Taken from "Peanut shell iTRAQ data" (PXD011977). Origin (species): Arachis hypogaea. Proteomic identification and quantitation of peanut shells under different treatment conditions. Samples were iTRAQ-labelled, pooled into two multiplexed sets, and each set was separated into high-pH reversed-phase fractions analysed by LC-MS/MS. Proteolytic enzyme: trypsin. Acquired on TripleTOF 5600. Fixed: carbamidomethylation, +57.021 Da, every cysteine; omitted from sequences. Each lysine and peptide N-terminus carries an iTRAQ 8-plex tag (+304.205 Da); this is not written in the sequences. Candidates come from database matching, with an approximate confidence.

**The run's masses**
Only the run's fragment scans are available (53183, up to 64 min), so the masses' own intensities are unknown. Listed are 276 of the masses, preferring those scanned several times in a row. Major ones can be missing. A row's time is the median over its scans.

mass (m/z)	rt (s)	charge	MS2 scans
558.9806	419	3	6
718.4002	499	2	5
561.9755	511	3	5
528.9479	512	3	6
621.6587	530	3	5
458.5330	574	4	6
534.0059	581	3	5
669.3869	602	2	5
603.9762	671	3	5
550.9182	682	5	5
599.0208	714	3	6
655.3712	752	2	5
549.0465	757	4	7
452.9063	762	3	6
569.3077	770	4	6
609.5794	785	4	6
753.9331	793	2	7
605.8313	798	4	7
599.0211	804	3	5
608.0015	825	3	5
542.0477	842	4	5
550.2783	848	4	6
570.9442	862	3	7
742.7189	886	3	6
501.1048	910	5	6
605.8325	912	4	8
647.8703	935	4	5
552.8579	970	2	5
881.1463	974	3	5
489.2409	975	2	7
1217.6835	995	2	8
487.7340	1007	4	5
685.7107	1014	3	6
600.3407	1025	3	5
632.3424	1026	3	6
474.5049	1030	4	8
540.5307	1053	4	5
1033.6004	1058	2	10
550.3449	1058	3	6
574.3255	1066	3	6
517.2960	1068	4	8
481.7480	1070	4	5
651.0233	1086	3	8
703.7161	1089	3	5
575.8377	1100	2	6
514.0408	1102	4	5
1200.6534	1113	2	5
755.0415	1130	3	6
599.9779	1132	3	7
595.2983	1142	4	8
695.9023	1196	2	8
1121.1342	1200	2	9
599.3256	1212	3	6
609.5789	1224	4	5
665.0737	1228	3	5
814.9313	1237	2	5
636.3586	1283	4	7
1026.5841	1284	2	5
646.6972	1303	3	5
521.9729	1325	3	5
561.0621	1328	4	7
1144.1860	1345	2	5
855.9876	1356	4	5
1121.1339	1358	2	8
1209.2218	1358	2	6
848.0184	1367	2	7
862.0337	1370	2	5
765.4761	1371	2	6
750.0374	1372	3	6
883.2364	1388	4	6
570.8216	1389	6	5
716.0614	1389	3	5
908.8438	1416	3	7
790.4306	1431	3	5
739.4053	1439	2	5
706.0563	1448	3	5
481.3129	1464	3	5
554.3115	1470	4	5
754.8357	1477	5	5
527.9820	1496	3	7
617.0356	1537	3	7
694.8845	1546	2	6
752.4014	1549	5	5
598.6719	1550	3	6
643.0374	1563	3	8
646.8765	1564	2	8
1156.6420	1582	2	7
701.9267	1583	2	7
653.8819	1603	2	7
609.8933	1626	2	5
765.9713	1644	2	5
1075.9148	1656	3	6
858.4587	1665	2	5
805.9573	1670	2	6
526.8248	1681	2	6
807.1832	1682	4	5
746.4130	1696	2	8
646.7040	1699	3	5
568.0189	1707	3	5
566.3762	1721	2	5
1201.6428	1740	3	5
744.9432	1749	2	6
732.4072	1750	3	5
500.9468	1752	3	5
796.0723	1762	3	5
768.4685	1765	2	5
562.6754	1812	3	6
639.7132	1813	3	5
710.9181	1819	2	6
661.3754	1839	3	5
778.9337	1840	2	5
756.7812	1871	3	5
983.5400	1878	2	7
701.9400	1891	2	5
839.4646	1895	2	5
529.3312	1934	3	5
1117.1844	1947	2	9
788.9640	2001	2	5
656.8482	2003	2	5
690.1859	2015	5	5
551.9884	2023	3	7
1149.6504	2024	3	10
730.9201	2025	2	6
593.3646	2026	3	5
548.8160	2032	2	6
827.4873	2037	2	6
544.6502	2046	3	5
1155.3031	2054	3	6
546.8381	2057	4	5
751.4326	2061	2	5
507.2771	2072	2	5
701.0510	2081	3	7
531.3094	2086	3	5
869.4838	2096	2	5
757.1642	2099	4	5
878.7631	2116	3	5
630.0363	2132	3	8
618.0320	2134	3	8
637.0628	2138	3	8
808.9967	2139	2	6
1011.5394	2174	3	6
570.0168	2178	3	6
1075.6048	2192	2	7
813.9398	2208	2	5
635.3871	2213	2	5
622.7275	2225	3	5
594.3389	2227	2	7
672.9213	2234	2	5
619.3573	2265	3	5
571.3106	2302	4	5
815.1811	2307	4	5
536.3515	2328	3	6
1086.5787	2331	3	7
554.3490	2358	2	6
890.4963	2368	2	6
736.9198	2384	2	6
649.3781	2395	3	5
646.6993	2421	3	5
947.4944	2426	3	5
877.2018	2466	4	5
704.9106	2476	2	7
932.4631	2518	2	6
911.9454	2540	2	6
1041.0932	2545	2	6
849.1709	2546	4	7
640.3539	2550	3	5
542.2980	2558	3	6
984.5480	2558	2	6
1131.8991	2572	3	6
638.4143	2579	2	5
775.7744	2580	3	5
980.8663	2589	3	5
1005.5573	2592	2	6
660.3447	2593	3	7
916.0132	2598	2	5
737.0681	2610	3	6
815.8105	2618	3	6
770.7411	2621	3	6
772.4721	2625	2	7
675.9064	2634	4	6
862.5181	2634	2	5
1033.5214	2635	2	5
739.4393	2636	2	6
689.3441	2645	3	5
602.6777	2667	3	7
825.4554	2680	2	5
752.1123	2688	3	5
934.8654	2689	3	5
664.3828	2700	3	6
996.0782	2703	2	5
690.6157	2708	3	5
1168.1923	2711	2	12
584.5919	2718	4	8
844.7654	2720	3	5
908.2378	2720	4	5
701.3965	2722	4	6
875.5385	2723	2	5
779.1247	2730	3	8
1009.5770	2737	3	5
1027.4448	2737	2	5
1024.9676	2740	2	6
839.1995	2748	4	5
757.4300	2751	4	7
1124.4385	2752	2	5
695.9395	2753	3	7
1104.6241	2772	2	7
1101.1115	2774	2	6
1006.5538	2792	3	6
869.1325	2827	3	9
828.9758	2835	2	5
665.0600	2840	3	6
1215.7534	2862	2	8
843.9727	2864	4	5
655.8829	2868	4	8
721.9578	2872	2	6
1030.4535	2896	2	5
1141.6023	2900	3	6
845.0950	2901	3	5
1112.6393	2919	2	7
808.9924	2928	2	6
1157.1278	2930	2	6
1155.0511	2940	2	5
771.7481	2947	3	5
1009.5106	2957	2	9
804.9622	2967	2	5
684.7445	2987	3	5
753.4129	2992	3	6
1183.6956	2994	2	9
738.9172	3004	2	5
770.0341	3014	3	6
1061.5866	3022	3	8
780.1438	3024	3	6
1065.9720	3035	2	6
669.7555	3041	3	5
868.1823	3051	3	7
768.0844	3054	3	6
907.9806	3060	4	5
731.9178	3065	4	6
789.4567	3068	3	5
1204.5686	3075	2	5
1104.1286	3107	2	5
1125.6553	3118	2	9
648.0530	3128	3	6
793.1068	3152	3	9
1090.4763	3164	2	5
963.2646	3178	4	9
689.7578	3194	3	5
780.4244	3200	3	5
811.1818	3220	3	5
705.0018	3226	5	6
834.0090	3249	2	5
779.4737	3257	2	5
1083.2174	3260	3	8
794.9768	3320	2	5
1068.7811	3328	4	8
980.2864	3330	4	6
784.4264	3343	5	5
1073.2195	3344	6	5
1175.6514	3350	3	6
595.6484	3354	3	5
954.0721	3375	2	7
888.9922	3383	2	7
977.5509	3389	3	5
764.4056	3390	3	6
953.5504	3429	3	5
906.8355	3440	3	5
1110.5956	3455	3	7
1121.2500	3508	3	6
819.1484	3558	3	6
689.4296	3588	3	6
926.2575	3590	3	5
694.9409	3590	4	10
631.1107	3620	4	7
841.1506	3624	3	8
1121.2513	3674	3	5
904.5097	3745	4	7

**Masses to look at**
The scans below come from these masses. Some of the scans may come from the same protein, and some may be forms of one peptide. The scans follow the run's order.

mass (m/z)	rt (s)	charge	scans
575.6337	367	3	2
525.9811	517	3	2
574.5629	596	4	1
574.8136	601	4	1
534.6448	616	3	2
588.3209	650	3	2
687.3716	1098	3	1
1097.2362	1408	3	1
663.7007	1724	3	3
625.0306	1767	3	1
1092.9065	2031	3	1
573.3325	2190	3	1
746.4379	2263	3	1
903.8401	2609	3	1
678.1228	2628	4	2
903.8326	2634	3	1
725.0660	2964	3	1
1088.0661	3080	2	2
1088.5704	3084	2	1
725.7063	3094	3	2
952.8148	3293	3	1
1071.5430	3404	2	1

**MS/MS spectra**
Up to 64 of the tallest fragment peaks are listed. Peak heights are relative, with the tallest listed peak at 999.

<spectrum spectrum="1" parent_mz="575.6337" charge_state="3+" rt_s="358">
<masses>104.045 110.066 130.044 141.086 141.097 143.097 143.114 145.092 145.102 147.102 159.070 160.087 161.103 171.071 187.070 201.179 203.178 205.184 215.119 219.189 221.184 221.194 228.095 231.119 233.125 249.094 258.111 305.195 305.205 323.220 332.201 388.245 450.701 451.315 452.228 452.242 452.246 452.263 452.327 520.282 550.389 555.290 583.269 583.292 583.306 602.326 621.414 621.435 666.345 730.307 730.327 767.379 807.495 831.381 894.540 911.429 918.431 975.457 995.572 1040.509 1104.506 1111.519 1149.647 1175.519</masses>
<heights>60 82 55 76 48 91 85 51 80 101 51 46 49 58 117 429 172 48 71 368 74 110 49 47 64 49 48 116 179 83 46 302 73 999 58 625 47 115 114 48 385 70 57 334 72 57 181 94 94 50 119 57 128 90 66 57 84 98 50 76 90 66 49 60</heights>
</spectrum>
Ions assigned:
258.111,GEA internal
451.315,y1
452.246,b1
550.389,y2
555.290,a2
583.292,b2
621.414,y3
730.327,b3
767.379,b4-CH4SO
807.495,y5
831.381,b4
911.429,b6-CH4SO
995.572,y7
1111.519,b8-CH4SO
1175.519,b8
Possible sequences:
* M(+15.99)MM(+15.99)TSGEAVK	highly likely, 85%
* MM(+15.99)M(+15.99)TSGEAVK	less likely, 10%
Localization is not certain.

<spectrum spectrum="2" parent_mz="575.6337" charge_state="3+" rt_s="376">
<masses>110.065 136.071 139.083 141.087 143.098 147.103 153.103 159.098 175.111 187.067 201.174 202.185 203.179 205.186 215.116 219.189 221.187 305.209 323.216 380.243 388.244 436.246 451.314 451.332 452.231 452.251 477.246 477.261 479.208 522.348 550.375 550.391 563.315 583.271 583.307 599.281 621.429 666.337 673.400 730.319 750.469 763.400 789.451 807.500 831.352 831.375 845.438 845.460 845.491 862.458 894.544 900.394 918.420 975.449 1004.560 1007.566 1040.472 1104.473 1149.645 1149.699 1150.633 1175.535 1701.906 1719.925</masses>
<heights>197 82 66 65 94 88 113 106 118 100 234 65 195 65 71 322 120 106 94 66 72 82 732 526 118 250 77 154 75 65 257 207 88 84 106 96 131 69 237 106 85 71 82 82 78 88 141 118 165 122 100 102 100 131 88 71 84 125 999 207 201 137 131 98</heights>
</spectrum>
The same precursor as scan 1 and at about the same time. A modification may sit on another residue here, which would move the fragments between the two sites. The peaks in common include scan 1's b1, b3, b4, y1, y2, y3 and y5.
Ions assigned:
451.314,y1
452.251,b1
550.391,y2
599.281,b2
621.429,y3
730.319,b3
750.469,y4
807.500,y5
831.375,b4
900.394,b5-H2O
918.420,b5
1040.472,b7-CH4SO
1104.473,b7
Possible sequences:
* M(+15.99)M(+15.99)MTSGEAVK	highly likely, 90%
* M(+15.99)MM(+15.99)TSGEAVK	less likely, 10%
Localization is not certain.

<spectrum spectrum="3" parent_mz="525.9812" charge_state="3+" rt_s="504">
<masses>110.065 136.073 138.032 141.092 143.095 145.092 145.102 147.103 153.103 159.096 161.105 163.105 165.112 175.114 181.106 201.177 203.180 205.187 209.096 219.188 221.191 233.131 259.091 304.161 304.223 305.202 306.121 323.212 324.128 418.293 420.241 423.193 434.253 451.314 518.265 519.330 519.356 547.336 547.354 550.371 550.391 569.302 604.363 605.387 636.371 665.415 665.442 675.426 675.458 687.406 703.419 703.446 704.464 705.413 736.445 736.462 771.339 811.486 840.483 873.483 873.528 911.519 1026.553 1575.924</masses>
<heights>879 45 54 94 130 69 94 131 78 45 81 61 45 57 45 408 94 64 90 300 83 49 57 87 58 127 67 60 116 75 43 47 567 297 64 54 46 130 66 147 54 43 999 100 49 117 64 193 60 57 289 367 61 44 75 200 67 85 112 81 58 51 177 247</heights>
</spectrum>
Ions assigned:
324.128,HAD internal
423.193,VHAD internal
434.253,b1
451.314,y1
547.336,b2
550.391,y2
604.363,b3
665.415,y3
675.426,a4
703.419,b4
736.445,y4
840.483,b5
911.519,b6
1026.553,b7
1575.924,precursor
Possible sequences:
* EIGVHADVK	almost certain, 99%

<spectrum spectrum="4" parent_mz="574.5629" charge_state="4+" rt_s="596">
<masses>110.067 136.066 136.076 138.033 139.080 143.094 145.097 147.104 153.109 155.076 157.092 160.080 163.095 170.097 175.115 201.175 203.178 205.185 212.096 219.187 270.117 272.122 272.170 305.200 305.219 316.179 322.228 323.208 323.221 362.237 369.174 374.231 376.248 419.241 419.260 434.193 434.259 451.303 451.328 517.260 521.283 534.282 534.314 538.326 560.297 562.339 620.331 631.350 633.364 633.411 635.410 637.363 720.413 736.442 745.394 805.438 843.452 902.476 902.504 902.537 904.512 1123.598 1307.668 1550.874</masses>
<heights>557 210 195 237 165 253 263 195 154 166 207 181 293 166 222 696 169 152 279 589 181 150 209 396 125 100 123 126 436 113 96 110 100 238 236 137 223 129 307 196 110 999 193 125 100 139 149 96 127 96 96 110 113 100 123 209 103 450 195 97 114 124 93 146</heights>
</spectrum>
Ions assigned:
136.076,immonium Y
272.170,y2
419.260,b1
517.260,b2-NH3
534.282,b2
534.314,y4
633.364,y5
902.476,y8
1550.874,y11
Possible sequences:
* NDPNSEKPGDVYVPR	almost certain, 99%

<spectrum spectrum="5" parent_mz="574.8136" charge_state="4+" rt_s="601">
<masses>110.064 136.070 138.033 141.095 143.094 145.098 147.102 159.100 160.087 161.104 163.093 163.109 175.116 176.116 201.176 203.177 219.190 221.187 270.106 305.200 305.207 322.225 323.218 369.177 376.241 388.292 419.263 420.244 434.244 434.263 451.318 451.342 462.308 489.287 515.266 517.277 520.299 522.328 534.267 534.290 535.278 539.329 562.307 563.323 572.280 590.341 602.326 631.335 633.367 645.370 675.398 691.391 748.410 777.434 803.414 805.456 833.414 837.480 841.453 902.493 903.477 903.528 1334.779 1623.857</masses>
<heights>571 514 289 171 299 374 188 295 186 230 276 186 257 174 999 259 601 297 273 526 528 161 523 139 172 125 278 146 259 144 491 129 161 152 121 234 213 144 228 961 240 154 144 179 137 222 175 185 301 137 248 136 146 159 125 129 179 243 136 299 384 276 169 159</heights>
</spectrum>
Ions assigned:
175.116,y1
419.263,b1
517.277,y4-NH3
534.290,b2
631.335,b3
633.367,y5
748.410,y6
1334.779,y9
Possible sequences:
* NDPNSEKPGDVYVPR via the M+1 peak	less likely, 25%
* NDPN(+0.98)SEKPGDVYVPR	less likely, 10%
* anything else	more likely than not, 65%
The extra dalton could be deamidation or an isotope peak.

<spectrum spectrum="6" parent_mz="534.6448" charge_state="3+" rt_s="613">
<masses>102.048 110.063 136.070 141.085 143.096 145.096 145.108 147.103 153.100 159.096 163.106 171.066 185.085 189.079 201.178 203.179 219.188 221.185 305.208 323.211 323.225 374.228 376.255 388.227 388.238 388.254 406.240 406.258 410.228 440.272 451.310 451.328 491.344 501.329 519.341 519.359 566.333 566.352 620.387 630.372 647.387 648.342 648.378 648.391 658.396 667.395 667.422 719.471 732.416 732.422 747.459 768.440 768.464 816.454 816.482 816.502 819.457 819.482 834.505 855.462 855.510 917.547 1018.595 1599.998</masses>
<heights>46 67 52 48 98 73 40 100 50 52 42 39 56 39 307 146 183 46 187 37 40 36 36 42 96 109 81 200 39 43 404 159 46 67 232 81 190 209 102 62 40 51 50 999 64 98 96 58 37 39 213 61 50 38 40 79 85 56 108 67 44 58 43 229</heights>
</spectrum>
Ions assigned:
406.258,b1
451.310,y1
491.344,a2
501.329,b2-H2O
519.341,b2
566.352,y2
620.387,a3
630.372,b3-H2O
648.391,b3
667.395,y3
747.459,b4
768.440,y4
816.482,b5-H2O
855.462,y5
Possible sequences:
* TLEVSTTDK	almost certain, 99%

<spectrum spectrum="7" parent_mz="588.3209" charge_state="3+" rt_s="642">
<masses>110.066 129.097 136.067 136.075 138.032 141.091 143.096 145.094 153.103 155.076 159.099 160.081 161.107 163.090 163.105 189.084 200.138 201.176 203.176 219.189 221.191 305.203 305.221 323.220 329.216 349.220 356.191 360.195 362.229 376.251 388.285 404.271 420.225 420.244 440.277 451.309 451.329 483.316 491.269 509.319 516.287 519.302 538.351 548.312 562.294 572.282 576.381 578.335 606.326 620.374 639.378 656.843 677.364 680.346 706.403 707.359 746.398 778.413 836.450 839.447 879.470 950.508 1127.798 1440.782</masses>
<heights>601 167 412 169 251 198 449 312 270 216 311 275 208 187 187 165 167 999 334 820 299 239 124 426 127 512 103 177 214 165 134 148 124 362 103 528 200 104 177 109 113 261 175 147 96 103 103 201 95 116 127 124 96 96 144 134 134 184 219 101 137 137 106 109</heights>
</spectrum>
Ions assigned: none made
Possible sequences: unidentified

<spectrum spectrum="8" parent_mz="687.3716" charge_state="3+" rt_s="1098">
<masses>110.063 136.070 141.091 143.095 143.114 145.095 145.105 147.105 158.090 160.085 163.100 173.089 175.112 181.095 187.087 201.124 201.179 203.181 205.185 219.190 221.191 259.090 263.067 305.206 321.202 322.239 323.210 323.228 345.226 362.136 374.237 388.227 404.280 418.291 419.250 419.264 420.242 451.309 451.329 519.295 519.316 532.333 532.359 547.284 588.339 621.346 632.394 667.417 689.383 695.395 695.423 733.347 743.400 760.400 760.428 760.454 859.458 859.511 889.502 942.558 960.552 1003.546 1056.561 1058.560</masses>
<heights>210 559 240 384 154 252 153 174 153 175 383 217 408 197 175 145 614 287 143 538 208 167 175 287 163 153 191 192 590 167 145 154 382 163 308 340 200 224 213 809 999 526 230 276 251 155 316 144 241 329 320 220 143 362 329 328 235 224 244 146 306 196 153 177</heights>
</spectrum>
Ions assigned:
158.090,y1-NH3
388.227,y3
404.280,b1
519.316,b2
632.394,b3
760.400,y7
760.454,b4
859.458,y8
889.502,b5
1003.546,b6
Possible sequences:
* VDIQENPTVATAENVR	almost certain, 99%

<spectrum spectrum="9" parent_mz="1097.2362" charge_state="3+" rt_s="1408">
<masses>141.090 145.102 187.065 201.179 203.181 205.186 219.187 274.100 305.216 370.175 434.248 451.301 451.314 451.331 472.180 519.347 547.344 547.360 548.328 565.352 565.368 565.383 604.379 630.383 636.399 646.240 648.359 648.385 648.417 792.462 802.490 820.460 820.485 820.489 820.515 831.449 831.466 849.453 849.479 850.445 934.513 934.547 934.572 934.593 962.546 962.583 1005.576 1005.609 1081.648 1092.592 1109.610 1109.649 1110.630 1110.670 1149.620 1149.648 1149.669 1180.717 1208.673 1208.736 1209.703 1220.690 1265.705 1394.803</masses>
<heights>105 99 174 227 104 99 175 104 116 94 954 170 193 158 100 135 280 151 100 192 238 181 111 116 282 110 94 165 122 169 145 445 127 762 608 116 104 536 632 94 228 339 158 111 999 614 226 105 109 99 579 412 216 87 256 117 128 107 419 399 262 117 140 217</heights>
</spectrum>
Ions assigned:
434.248,b1
451.314,y1
519.347,a2
547.344,b2
548.328,y2-NH3
565.368,y2
630.383,b3-H2O
636.399,y3
648.385,b3
820.485,y5
831.449,b6-H2O
849.453,b6
934.513,y6
934.547,a7
962.546,b7
1005.576,y7
1092.592,y8
1109.610,b8
1149.620,y9
1208.673,b9
1265.705,b10
Possible sequences:
* EITGSGIFVGEGESDASEAGSANPSANK	almost certain, 99%

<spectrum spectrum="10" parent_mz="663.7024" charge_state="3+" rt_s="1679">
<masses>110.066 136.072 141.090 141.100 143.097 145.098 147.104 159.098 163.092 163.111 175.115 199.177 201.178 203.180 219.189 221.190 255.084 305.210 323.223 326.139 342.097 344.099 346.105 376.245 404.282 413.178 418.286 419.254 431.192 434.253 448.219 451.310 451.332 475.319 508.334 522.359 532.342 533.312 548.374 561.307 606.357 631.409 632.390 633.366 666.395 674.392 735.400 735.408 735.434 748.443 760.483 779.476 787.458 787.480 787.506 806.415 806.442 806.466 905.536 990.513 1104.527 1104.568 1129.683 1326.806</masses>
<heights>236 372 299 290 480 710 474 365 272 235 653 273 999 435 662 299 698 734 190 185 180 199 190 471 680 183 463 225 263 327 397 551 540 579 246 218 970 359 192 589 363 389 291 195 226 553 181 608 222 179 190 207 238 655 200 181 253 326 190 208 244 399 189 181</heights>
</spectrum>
Ions assigned:
305.210,intact tag
376.245,b1
451.310,y1
475.319,b2
606.357,b3
735.400,b4
806.442,b5
Possible sequences:
* AVMEAVGSCLTNK via the M+1 peak	more likely than not, 65%
* AVMEAVGSCLTN(+0.98)K	less likely, 5%
* anything else	less likely, 30%
The extra dalton could be deamidation or an isotope peak.

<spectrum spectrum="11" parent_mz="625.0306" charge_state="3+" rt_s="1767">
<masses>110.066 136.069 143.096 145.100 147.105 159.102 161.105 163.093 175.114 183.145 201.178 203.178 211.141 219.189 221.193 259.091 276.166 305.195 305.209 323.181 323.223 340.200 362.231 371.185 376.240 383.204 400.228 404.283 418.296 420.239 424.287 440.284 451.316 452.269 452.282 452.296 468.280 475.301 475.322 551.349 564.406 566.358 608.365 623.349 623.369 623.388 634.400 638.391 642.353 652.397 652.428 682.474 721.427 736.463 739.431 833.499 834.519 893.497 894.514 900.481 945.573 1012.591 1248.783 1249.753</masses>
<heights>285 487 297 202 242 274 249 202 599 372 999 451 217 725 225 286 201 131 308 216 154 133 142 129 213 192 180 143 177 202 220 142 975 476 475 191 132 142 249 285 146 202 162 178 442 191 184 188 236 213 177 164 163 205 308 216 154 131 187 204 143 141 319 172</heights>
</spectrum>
Ions assigned:
424.287,a1
451.316,y1
452.282,b1
551.349,b2
623.369,y3
652.397,b3
721.427,b4-H2O
736.463,y4
739.431,b4
833.499,y5
893.497,b6
Possible sequences:
* FVTSPGFPLGDK	almost certain, 99%

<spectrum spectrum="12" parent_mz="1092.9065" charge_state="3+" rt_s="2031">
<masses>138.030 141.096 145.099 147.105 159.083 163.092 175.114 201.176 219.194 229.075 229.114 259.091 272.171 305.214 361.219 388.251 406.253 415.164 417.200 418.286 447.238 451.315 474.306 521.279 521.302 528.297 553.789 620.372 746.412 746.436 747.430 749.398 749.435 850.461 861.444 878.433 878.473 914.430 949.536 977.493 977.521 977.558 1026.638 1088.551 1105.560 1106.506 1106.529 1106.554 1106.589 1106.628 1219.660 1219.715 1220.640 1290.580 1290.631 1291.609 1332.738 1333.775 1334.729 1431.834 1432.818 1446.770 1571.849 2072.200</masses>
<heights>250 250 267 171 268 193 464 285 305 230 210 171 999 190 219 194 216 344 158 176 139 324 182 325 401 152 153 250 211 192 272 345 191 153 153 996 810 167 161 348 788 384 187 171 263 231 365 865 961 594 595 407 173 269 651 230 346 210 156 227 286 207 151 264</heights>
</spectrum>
Ions assigned:
305.214,intact tag
361.219,y3
406.253,b1
474.306,y4
521.279,b2
746.412,y7
749.398,b4
861.444,y8
878.433,b5
914.430,y18-H2O++
977.521,b6
1088.551,b7-H2O
1106.554,b7
1219.660,b8
1290.580,y12
1332.738,b9
Possible sequences:
* TDVEEVEIIVPSNTGVGENEDNSAISVR	highly likely, 90%

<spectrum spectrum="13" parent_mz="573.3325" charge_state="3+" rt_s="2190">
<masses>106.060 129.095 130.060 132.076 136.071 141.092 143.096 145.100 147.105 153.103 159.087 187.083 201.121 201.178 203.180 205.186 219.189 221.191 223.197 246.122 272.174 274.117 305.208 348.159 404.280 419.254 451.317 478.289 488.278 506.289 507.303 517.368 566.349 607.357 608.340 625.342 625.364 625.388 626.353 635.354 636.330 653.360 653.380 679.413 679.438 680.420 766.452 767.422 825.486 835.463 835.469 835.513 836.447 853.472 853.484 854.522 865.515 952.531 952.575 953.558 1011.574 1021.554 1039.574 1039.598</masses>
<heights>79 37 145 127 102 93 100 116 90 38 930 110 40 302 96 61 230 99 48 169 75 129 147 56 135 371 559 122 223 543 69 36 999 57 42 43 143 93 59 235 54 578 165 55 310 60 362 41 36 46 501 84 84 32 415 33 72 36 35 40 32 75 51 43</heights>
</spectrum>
Ions assigned:
419.254,b1
451.317,y1
478.289,a2
488.278,b2-H2O
506.289,b2
566.349,y2
625.364,a3
635.354,b3-H2O
636.330,b3-NH3
653.360,b3
679.438,y3
766.452,b4
825.486,a5
835.463,b5-H2O
836.447,b5-NH3
853.472,b5
865.515,y4
952.531,y5
1021.554,b6-H2O
Possible sequences:
* NSFISWIDK	almost certain, 99%

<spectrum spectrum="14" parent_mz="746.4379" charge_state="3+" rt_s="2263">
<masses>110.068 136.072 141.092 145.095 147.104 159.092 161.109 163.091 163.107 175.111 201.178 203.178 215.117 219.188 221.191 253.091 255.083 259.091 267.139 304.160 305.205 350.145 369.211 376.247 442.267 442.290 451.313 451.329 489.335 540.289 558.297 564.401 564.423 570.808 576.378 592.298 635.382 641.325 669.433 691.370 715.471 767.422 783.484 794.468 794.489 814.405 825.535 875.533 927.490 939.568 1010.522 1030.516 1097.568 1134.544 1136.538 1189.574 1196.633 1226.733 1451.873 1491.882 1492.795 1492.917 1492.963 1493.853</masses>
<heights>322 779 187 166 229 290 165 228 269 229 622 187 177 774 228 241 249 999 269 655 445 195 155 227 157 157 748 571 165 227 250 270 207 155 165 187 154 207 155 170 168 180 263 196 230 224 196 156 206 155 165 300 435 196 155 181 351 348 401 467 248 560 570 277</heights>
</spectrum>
Ions assigned:
442.267,b1
451.313,y1
558.297,b7++
564.401,y2
814.405,b4
927.490,b5
1010.522,b6-H2O
1097.568,b7-H2O
1196.633,b8-H2O
Possible sequences:
* HQDELTSVVVNFIK	highly likely, 90%

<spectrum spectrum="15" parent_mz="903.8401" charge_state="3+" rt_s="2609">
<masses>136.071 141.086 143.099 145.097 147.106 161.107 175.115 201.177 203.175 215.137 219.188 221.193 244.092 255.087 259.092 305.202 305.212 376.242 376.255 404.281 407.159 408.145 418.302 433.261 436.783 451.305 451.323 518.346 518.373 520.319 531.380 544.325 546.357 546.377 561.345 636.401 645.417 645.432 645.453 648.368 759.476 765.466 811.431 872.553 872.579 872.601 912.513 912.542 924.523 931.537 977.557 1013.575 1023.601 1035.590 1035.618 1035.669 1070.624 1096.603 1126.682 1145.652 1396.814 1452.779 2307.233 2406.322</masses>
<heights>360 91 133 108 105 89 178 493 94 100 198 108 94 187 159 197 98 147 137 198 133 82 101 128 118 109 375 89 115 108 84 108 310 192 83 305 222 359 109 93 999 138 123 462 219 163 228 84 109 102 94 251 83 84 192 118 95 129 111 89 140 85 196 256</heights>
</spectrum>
Ions assigned:
305.212,intact tag
376.255,b1
407.159,YQD internal
451.323,y1
518.373,a3
546.357,b3
636.401,y3
645.417,b4
759.476,b5
872.553,b6
912.513,y5
1013.575,y6
1035.618,b7
1145.652,b8-H2O
1452.779,b11
Possible sequences:
* AGLVNLYQDSSMLTFEGQK	almost certain, 99%

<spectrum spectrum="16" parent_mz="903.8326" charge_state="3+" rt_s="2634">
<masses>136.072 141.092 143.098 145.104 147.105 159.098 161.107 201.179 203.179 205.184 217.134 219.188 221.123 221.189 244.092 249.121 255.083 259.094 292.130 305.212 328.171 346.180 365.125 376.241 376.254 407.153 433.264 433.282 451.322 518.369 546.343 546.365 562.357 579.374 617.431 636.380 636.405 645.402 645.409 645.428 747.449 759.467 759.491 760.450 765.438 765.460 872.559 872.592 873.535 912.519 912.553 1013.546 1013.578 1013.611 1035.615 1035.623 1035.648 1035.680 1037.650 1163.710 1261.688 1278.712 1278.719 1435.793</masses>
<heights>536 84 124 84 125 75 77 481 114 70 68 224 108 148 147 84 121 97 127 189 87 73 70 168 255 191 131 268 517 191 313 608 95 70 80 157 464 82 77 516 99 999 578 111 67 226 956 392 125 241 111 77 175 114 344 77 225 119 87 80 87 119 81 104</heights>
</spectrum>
The same precursor as scan 15 and at about the same time. Recurring here: that scan's b3, b4, b5, b6, b7, y1, y3 and y5.
Ions assigned:
292.130,YQ internal
305.212,intact tag
328.171,MLT-H2O internal
346.180,MLT internal
376.254,b1
433.264,b2
451.322,y1
518.369,a3
546.365,b3
562.357,y2-NH3
579.374,y2
617.431,a4
636.405,y3
645.428,b4
747.449,y4-H2O
759.467,b5
765.438,y4
872.559,b6
912.519,y5
1013.546,y6
1035.615,b7
1261.688,b9-NH3
1278.712,b9
Possible sequences:
* AGLVNLYQDSSMLTFEGQK	almost certain, 99%

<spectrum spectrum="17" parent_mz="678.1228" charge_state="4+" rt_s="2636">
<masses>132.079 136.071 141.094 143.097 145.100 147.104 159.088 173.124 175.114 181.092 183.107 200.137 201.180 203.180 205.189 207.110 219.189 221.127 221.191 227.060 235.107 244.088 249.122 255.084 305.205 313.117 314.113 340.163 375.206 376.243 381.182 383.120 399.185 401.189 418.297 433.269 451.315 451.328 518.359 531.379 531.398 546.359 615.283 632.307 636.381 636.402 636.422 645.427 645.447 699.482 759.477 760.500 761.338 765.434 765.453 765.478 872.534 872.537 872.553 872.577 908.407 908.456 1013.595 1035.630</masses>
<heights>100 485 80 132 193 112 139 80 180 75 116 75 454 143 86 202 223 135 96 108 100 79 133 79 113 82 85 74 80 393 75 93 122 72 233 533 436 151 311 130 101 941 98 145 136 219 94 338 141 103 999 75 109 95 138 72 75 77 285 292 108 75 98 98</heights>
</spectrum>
The same neutral mass as scan 16, at another charge and at about the same time. Recurring here: scan 16's b3, b4, b5, b6, b7, y1, y3 and y4.
Ions assigned:
376.243,b1
433.269,b2
451.315,y1
518.359,a3
546.359,b3
636.402,y3
645.427,b4
759.477,b5
765.434,y4
872.553,b6
1035.630,b7
Possible sequences:
* AGLVNLYQDSSMLTFEGQK	almost certain, 99%

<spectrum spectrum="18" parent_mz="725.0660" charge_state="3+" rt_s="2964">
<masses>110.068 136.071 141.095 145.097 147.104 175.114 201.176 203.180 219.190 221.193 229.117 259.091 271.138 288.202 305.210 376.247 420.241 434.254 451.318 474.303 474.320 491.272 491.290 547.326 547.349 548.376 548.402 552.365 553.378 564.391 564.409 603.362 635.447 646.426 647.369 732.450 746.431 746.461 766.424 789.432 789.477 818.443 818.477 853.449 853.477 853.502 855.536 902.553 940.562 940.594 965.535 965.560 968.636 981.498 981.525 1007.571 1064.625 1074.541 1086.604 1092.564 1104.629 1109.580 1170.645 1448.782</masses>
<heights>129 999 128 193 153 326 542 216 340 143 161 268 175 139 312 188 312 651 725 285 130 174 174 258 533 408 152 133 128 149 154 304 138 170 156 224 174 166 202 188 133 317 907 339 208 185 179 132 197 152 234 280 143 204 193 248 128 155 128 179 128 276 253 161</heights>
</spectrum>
Ions assigned:
288.202,y2
434.254,b1
474.303,y4
547.349,b2
766.424,y6
818.443,b5
853.449,y7
965.535,b6
981.498,y8
1109.580,y9
Possible sequences:
* EIVGDFVQQSYESVLR	almost certain, 99%

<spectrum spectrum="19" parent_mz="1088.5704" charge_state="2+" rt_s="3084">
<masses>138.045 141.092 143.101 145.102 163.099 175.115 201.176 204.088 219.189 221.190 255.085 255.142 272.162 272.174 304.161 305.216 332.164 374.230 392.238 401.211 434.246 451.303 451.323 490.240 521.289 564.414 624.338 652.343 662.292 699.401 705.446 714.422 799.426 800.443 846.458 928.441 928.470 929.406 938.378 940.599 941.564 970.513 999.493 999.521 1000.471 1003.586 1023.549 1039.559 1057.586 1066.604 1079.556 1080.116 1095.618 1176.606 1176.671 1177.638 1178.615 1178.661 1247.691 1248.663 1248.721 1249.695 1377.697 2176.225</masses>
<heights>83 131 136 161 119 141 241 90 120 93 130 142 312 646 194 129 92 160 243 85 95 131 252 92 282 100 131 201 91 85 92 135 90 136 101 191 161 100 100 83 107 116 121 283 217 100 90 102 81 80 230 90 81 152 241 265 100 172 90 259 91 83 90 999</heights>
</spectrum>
Ions assigned:
255.142,y2-NH3
272.174,y2
305.216,intact tag
332.164,PSF internal
392.238,b1
401.211,y3
521.289,b2
624.338,y11++
714.422,y6
928.441,b5
999.493,b6
1079.556,y9
1176.606,y10
Possible sequences:
* SEMFEAPSFMTLVEPR via the M+1 peak	almost certain, 99%

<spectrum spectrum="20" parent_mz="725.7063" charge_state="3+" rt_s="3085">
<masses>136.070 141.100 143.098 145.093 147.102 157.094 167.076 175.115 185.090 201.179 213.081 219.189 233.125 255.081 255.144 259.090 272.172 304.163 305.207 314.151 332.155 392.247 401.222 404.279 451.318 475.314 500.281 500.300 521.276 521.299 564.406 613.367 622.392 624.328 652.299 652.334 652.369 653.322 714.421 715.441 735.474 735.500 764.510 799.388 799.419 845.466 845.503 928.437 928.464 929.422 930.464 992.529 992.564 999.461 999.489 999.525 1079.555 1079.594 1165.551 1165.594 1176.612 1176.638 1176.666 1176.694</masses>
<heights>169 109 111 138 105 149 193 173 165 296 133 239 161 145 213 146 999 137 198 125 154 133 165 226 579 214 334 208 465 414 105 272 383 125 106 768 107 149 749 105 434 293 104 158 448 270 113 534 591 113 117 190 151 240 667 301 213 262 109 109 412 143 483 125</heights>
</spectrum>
Ions assigned:
255.144,y2-NH3
272.172,y2
392.247,b1
401.222,y3
500.281,y4
613.367,y5
624.328,y11++
652.334,b3
714.421,y6
799.388,b4
845.466,y7
928.437,b5
992.529,y8
999.489,b6
1079.555,y9
1165.551,b8-H2O
1176.612,y10
Possible sequences:
* SEMFEAPSFMTLVEPR	almost certain, 99%

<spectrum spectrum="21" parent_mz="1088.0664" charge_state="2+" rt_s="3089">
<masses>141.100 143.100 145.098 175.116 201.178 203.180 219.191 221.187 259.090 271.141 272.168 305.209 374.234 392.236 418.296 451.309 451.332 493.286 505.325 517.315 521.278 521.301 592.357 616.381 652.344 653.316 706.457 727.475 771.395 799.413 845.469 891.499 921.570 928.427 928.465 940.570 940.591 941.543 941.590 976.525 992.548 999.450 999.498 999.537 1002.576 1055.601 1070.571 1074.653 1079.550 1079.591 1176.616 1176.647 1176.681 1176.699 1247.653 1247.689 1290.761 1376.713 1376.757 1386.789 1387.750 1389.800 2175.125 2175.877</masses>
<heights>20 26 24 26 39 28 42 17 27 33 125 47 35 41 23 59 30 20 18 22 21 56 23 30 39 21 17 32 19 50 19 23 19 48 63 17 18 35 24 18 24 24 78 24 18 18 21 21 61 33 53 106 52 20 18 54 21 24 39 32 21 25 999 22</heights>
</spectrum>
The same neutral mass as scan 20, in a different charge state and at about the same time. Shared peaks include that scan's b5, y2, y7, y9 and y10.
Ions assigned:
175.116,y1
272.168,y2
305.209,intact tag
493.286,a2
521.278,b2
845.469,y7
928.427,b5
1079.550,y9
1176.616,y10
1247.653,y11
1376.713,y12
Possible sequences:
* SEMFEAPSFMTLVEPR	highly likely, 90%

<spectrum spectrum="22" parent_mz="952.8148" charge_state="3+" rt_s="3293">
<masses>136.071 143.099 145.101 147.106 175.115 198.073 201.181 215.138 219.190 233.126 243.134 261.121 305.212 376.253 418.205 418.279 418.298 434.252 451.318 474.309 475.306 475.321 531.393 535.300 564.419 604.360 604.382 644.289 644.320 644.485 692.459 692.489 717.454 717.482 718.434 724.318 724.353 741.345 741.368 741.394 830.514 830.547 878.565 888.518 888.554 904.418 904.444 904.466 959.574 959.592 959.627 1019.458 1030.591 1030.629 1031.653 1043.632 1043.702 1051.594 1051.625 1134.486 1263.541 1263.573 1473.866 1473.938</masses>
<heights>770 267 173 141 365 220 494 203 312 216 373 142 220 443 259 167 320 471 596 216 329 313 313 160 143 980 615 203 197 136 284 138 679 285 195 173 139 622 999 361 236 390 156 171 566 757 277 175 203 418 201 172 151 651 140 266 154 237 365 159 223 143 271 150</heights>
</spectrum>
Ions assigned:
305.212,intact tag
376.253,b1
418.205,y3
475.321,b2
604.360,b3
644.289,y5
717.454,b4
724.318,y6-NH3
741.345,y6
830.514,b5
904.418,y7
959.574,b6
1019.458,y8
1030.591,b7
1134.486,y9
Possible sequences:
* AVEILEAYEGTLEDDYPPENER	almost certain, 99%

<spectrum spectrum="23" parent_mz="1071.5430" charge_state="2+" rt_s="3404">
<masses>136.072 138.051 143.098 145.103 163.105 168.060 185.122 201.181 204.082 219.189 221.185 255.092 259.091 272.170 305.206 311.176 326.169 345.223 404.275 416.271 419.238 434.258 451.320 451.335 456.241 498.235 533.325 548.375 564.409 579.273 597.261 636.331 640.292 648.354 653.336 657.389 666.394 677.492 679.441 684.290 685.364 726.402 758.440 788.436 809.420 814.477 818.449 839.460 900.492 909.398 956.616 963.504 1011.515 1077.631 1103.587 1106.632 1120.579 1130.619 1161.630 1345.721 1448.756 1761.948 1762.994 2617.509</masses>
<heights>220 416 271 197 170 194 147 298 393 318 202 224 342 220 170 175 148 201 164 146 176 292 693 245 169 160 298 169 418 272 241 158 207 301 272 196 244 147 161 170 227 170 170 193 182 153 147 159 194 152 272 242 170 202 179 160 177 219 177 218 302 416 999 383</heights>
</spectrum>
Ions assigned: none made
Possible sequences: unknown

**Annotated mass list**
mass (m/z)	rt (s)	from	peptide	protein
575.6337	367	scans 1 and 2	M(+15.99)M(+15.99)MTSGEAVK (site uncertain)	ADP,ATP carrier protein (A0A445BYZ0)
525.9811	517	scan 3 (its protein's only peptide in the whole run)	EIGVHADVK	PFK (rests on one peptide)
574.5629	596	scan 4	NDPNSEKPGDVYVPR	Pnlox2
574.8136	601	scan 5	NDPNSEKPGDVYVPR via the M+1 peak (only a guess)	Pnlox2, if the peptide is right
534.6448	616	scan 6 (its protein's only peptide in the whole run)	TLEVSTTDK	ABC transporter domain-containing protein (A0A445AU38) (rests on one peptide)
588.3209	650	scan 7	no label	-
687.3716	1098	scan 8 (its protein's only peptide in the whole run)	VDIQENPTVATAENVR	Uncharacterized protein (A0A445CI97) (rests on one peptide)
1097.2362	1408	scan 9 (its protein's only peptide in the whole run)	EITGSGIFVGEGESDASEAGSANPSANK	DUF4057 domain-containing protein (A0A445C9H3) (rests on one peptide)
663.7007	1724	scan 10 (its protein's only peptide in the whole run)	AVMEAVGSCLTNK via the M+1 peak (uncertain)	Serine hydroxymethyltransferase (A0A445DG07), if the peptide is right (rests on one peptide)
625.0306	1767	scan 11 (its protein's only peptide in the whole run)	FVTSPGFPLGDK	Serine hydroxymethyltransferase (A0A445DG07) (rests on one peptide)
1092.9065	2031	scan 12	TDVEEVEIIVPSNTGVGENEDNSAISVR	C2H2-type domain-containing protein (A0A444ZS37)
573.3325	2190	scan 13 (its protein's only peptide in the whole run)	NSFISWIDK	PRISE-like Rossmann-fold domain-containing protein (A0A445D0U4) (rests on one peptide)
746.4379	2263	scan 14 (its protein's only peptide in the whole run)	HQDELTSVVVNFIK	Serine aminopeptidase S33 domain-containing protein (A0A445AUQ1) (rests on one peptide)
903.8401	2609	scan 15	AGLVNLYQDSSMLTFEGQK	histidine kinase (A0A445DLE0)
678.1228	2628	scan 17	AGLVNLYQDSSMLTFEGQK	histidine kinase (A0A445DLE0)
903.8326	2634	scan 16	AGLVNLYQDSSMLTFEGQK	histidine kinase (A0A445DLE0)
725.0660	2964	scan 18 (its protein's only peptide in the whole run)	EIVGDFVQQSYESVLR	USP domain-containing protein (A0A445B094) (rests on one peptide)
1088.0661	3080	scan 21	SEMFEAPSFMTLVEPR	C2H2-type domain-containing protein (A0A444ZS37)
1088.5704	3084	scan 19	SEMFEAPSFMTLVEPR via the M+1 peak	C2H2-type domain-containing protein (A0A444ZS37)
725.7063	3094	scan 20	SEMFEAPSFMTLVEPR	C2H2-type domain-containing protein (A0A444ZS37)
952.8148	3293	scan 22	AVEILEAYEGTLEDDYPPENER	N-alpha-acetyltransferase (A0A444XCT0)
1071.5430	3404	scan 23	no label	-

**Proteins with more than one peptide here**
- Scans 12, 19, 20 and 21: 2 peptides of C2H2-type domain-containing protein (Ahy_B03g061790, A0A444ZS37). These scans cover residues 419-446 and 954-969 of its 1136 residues.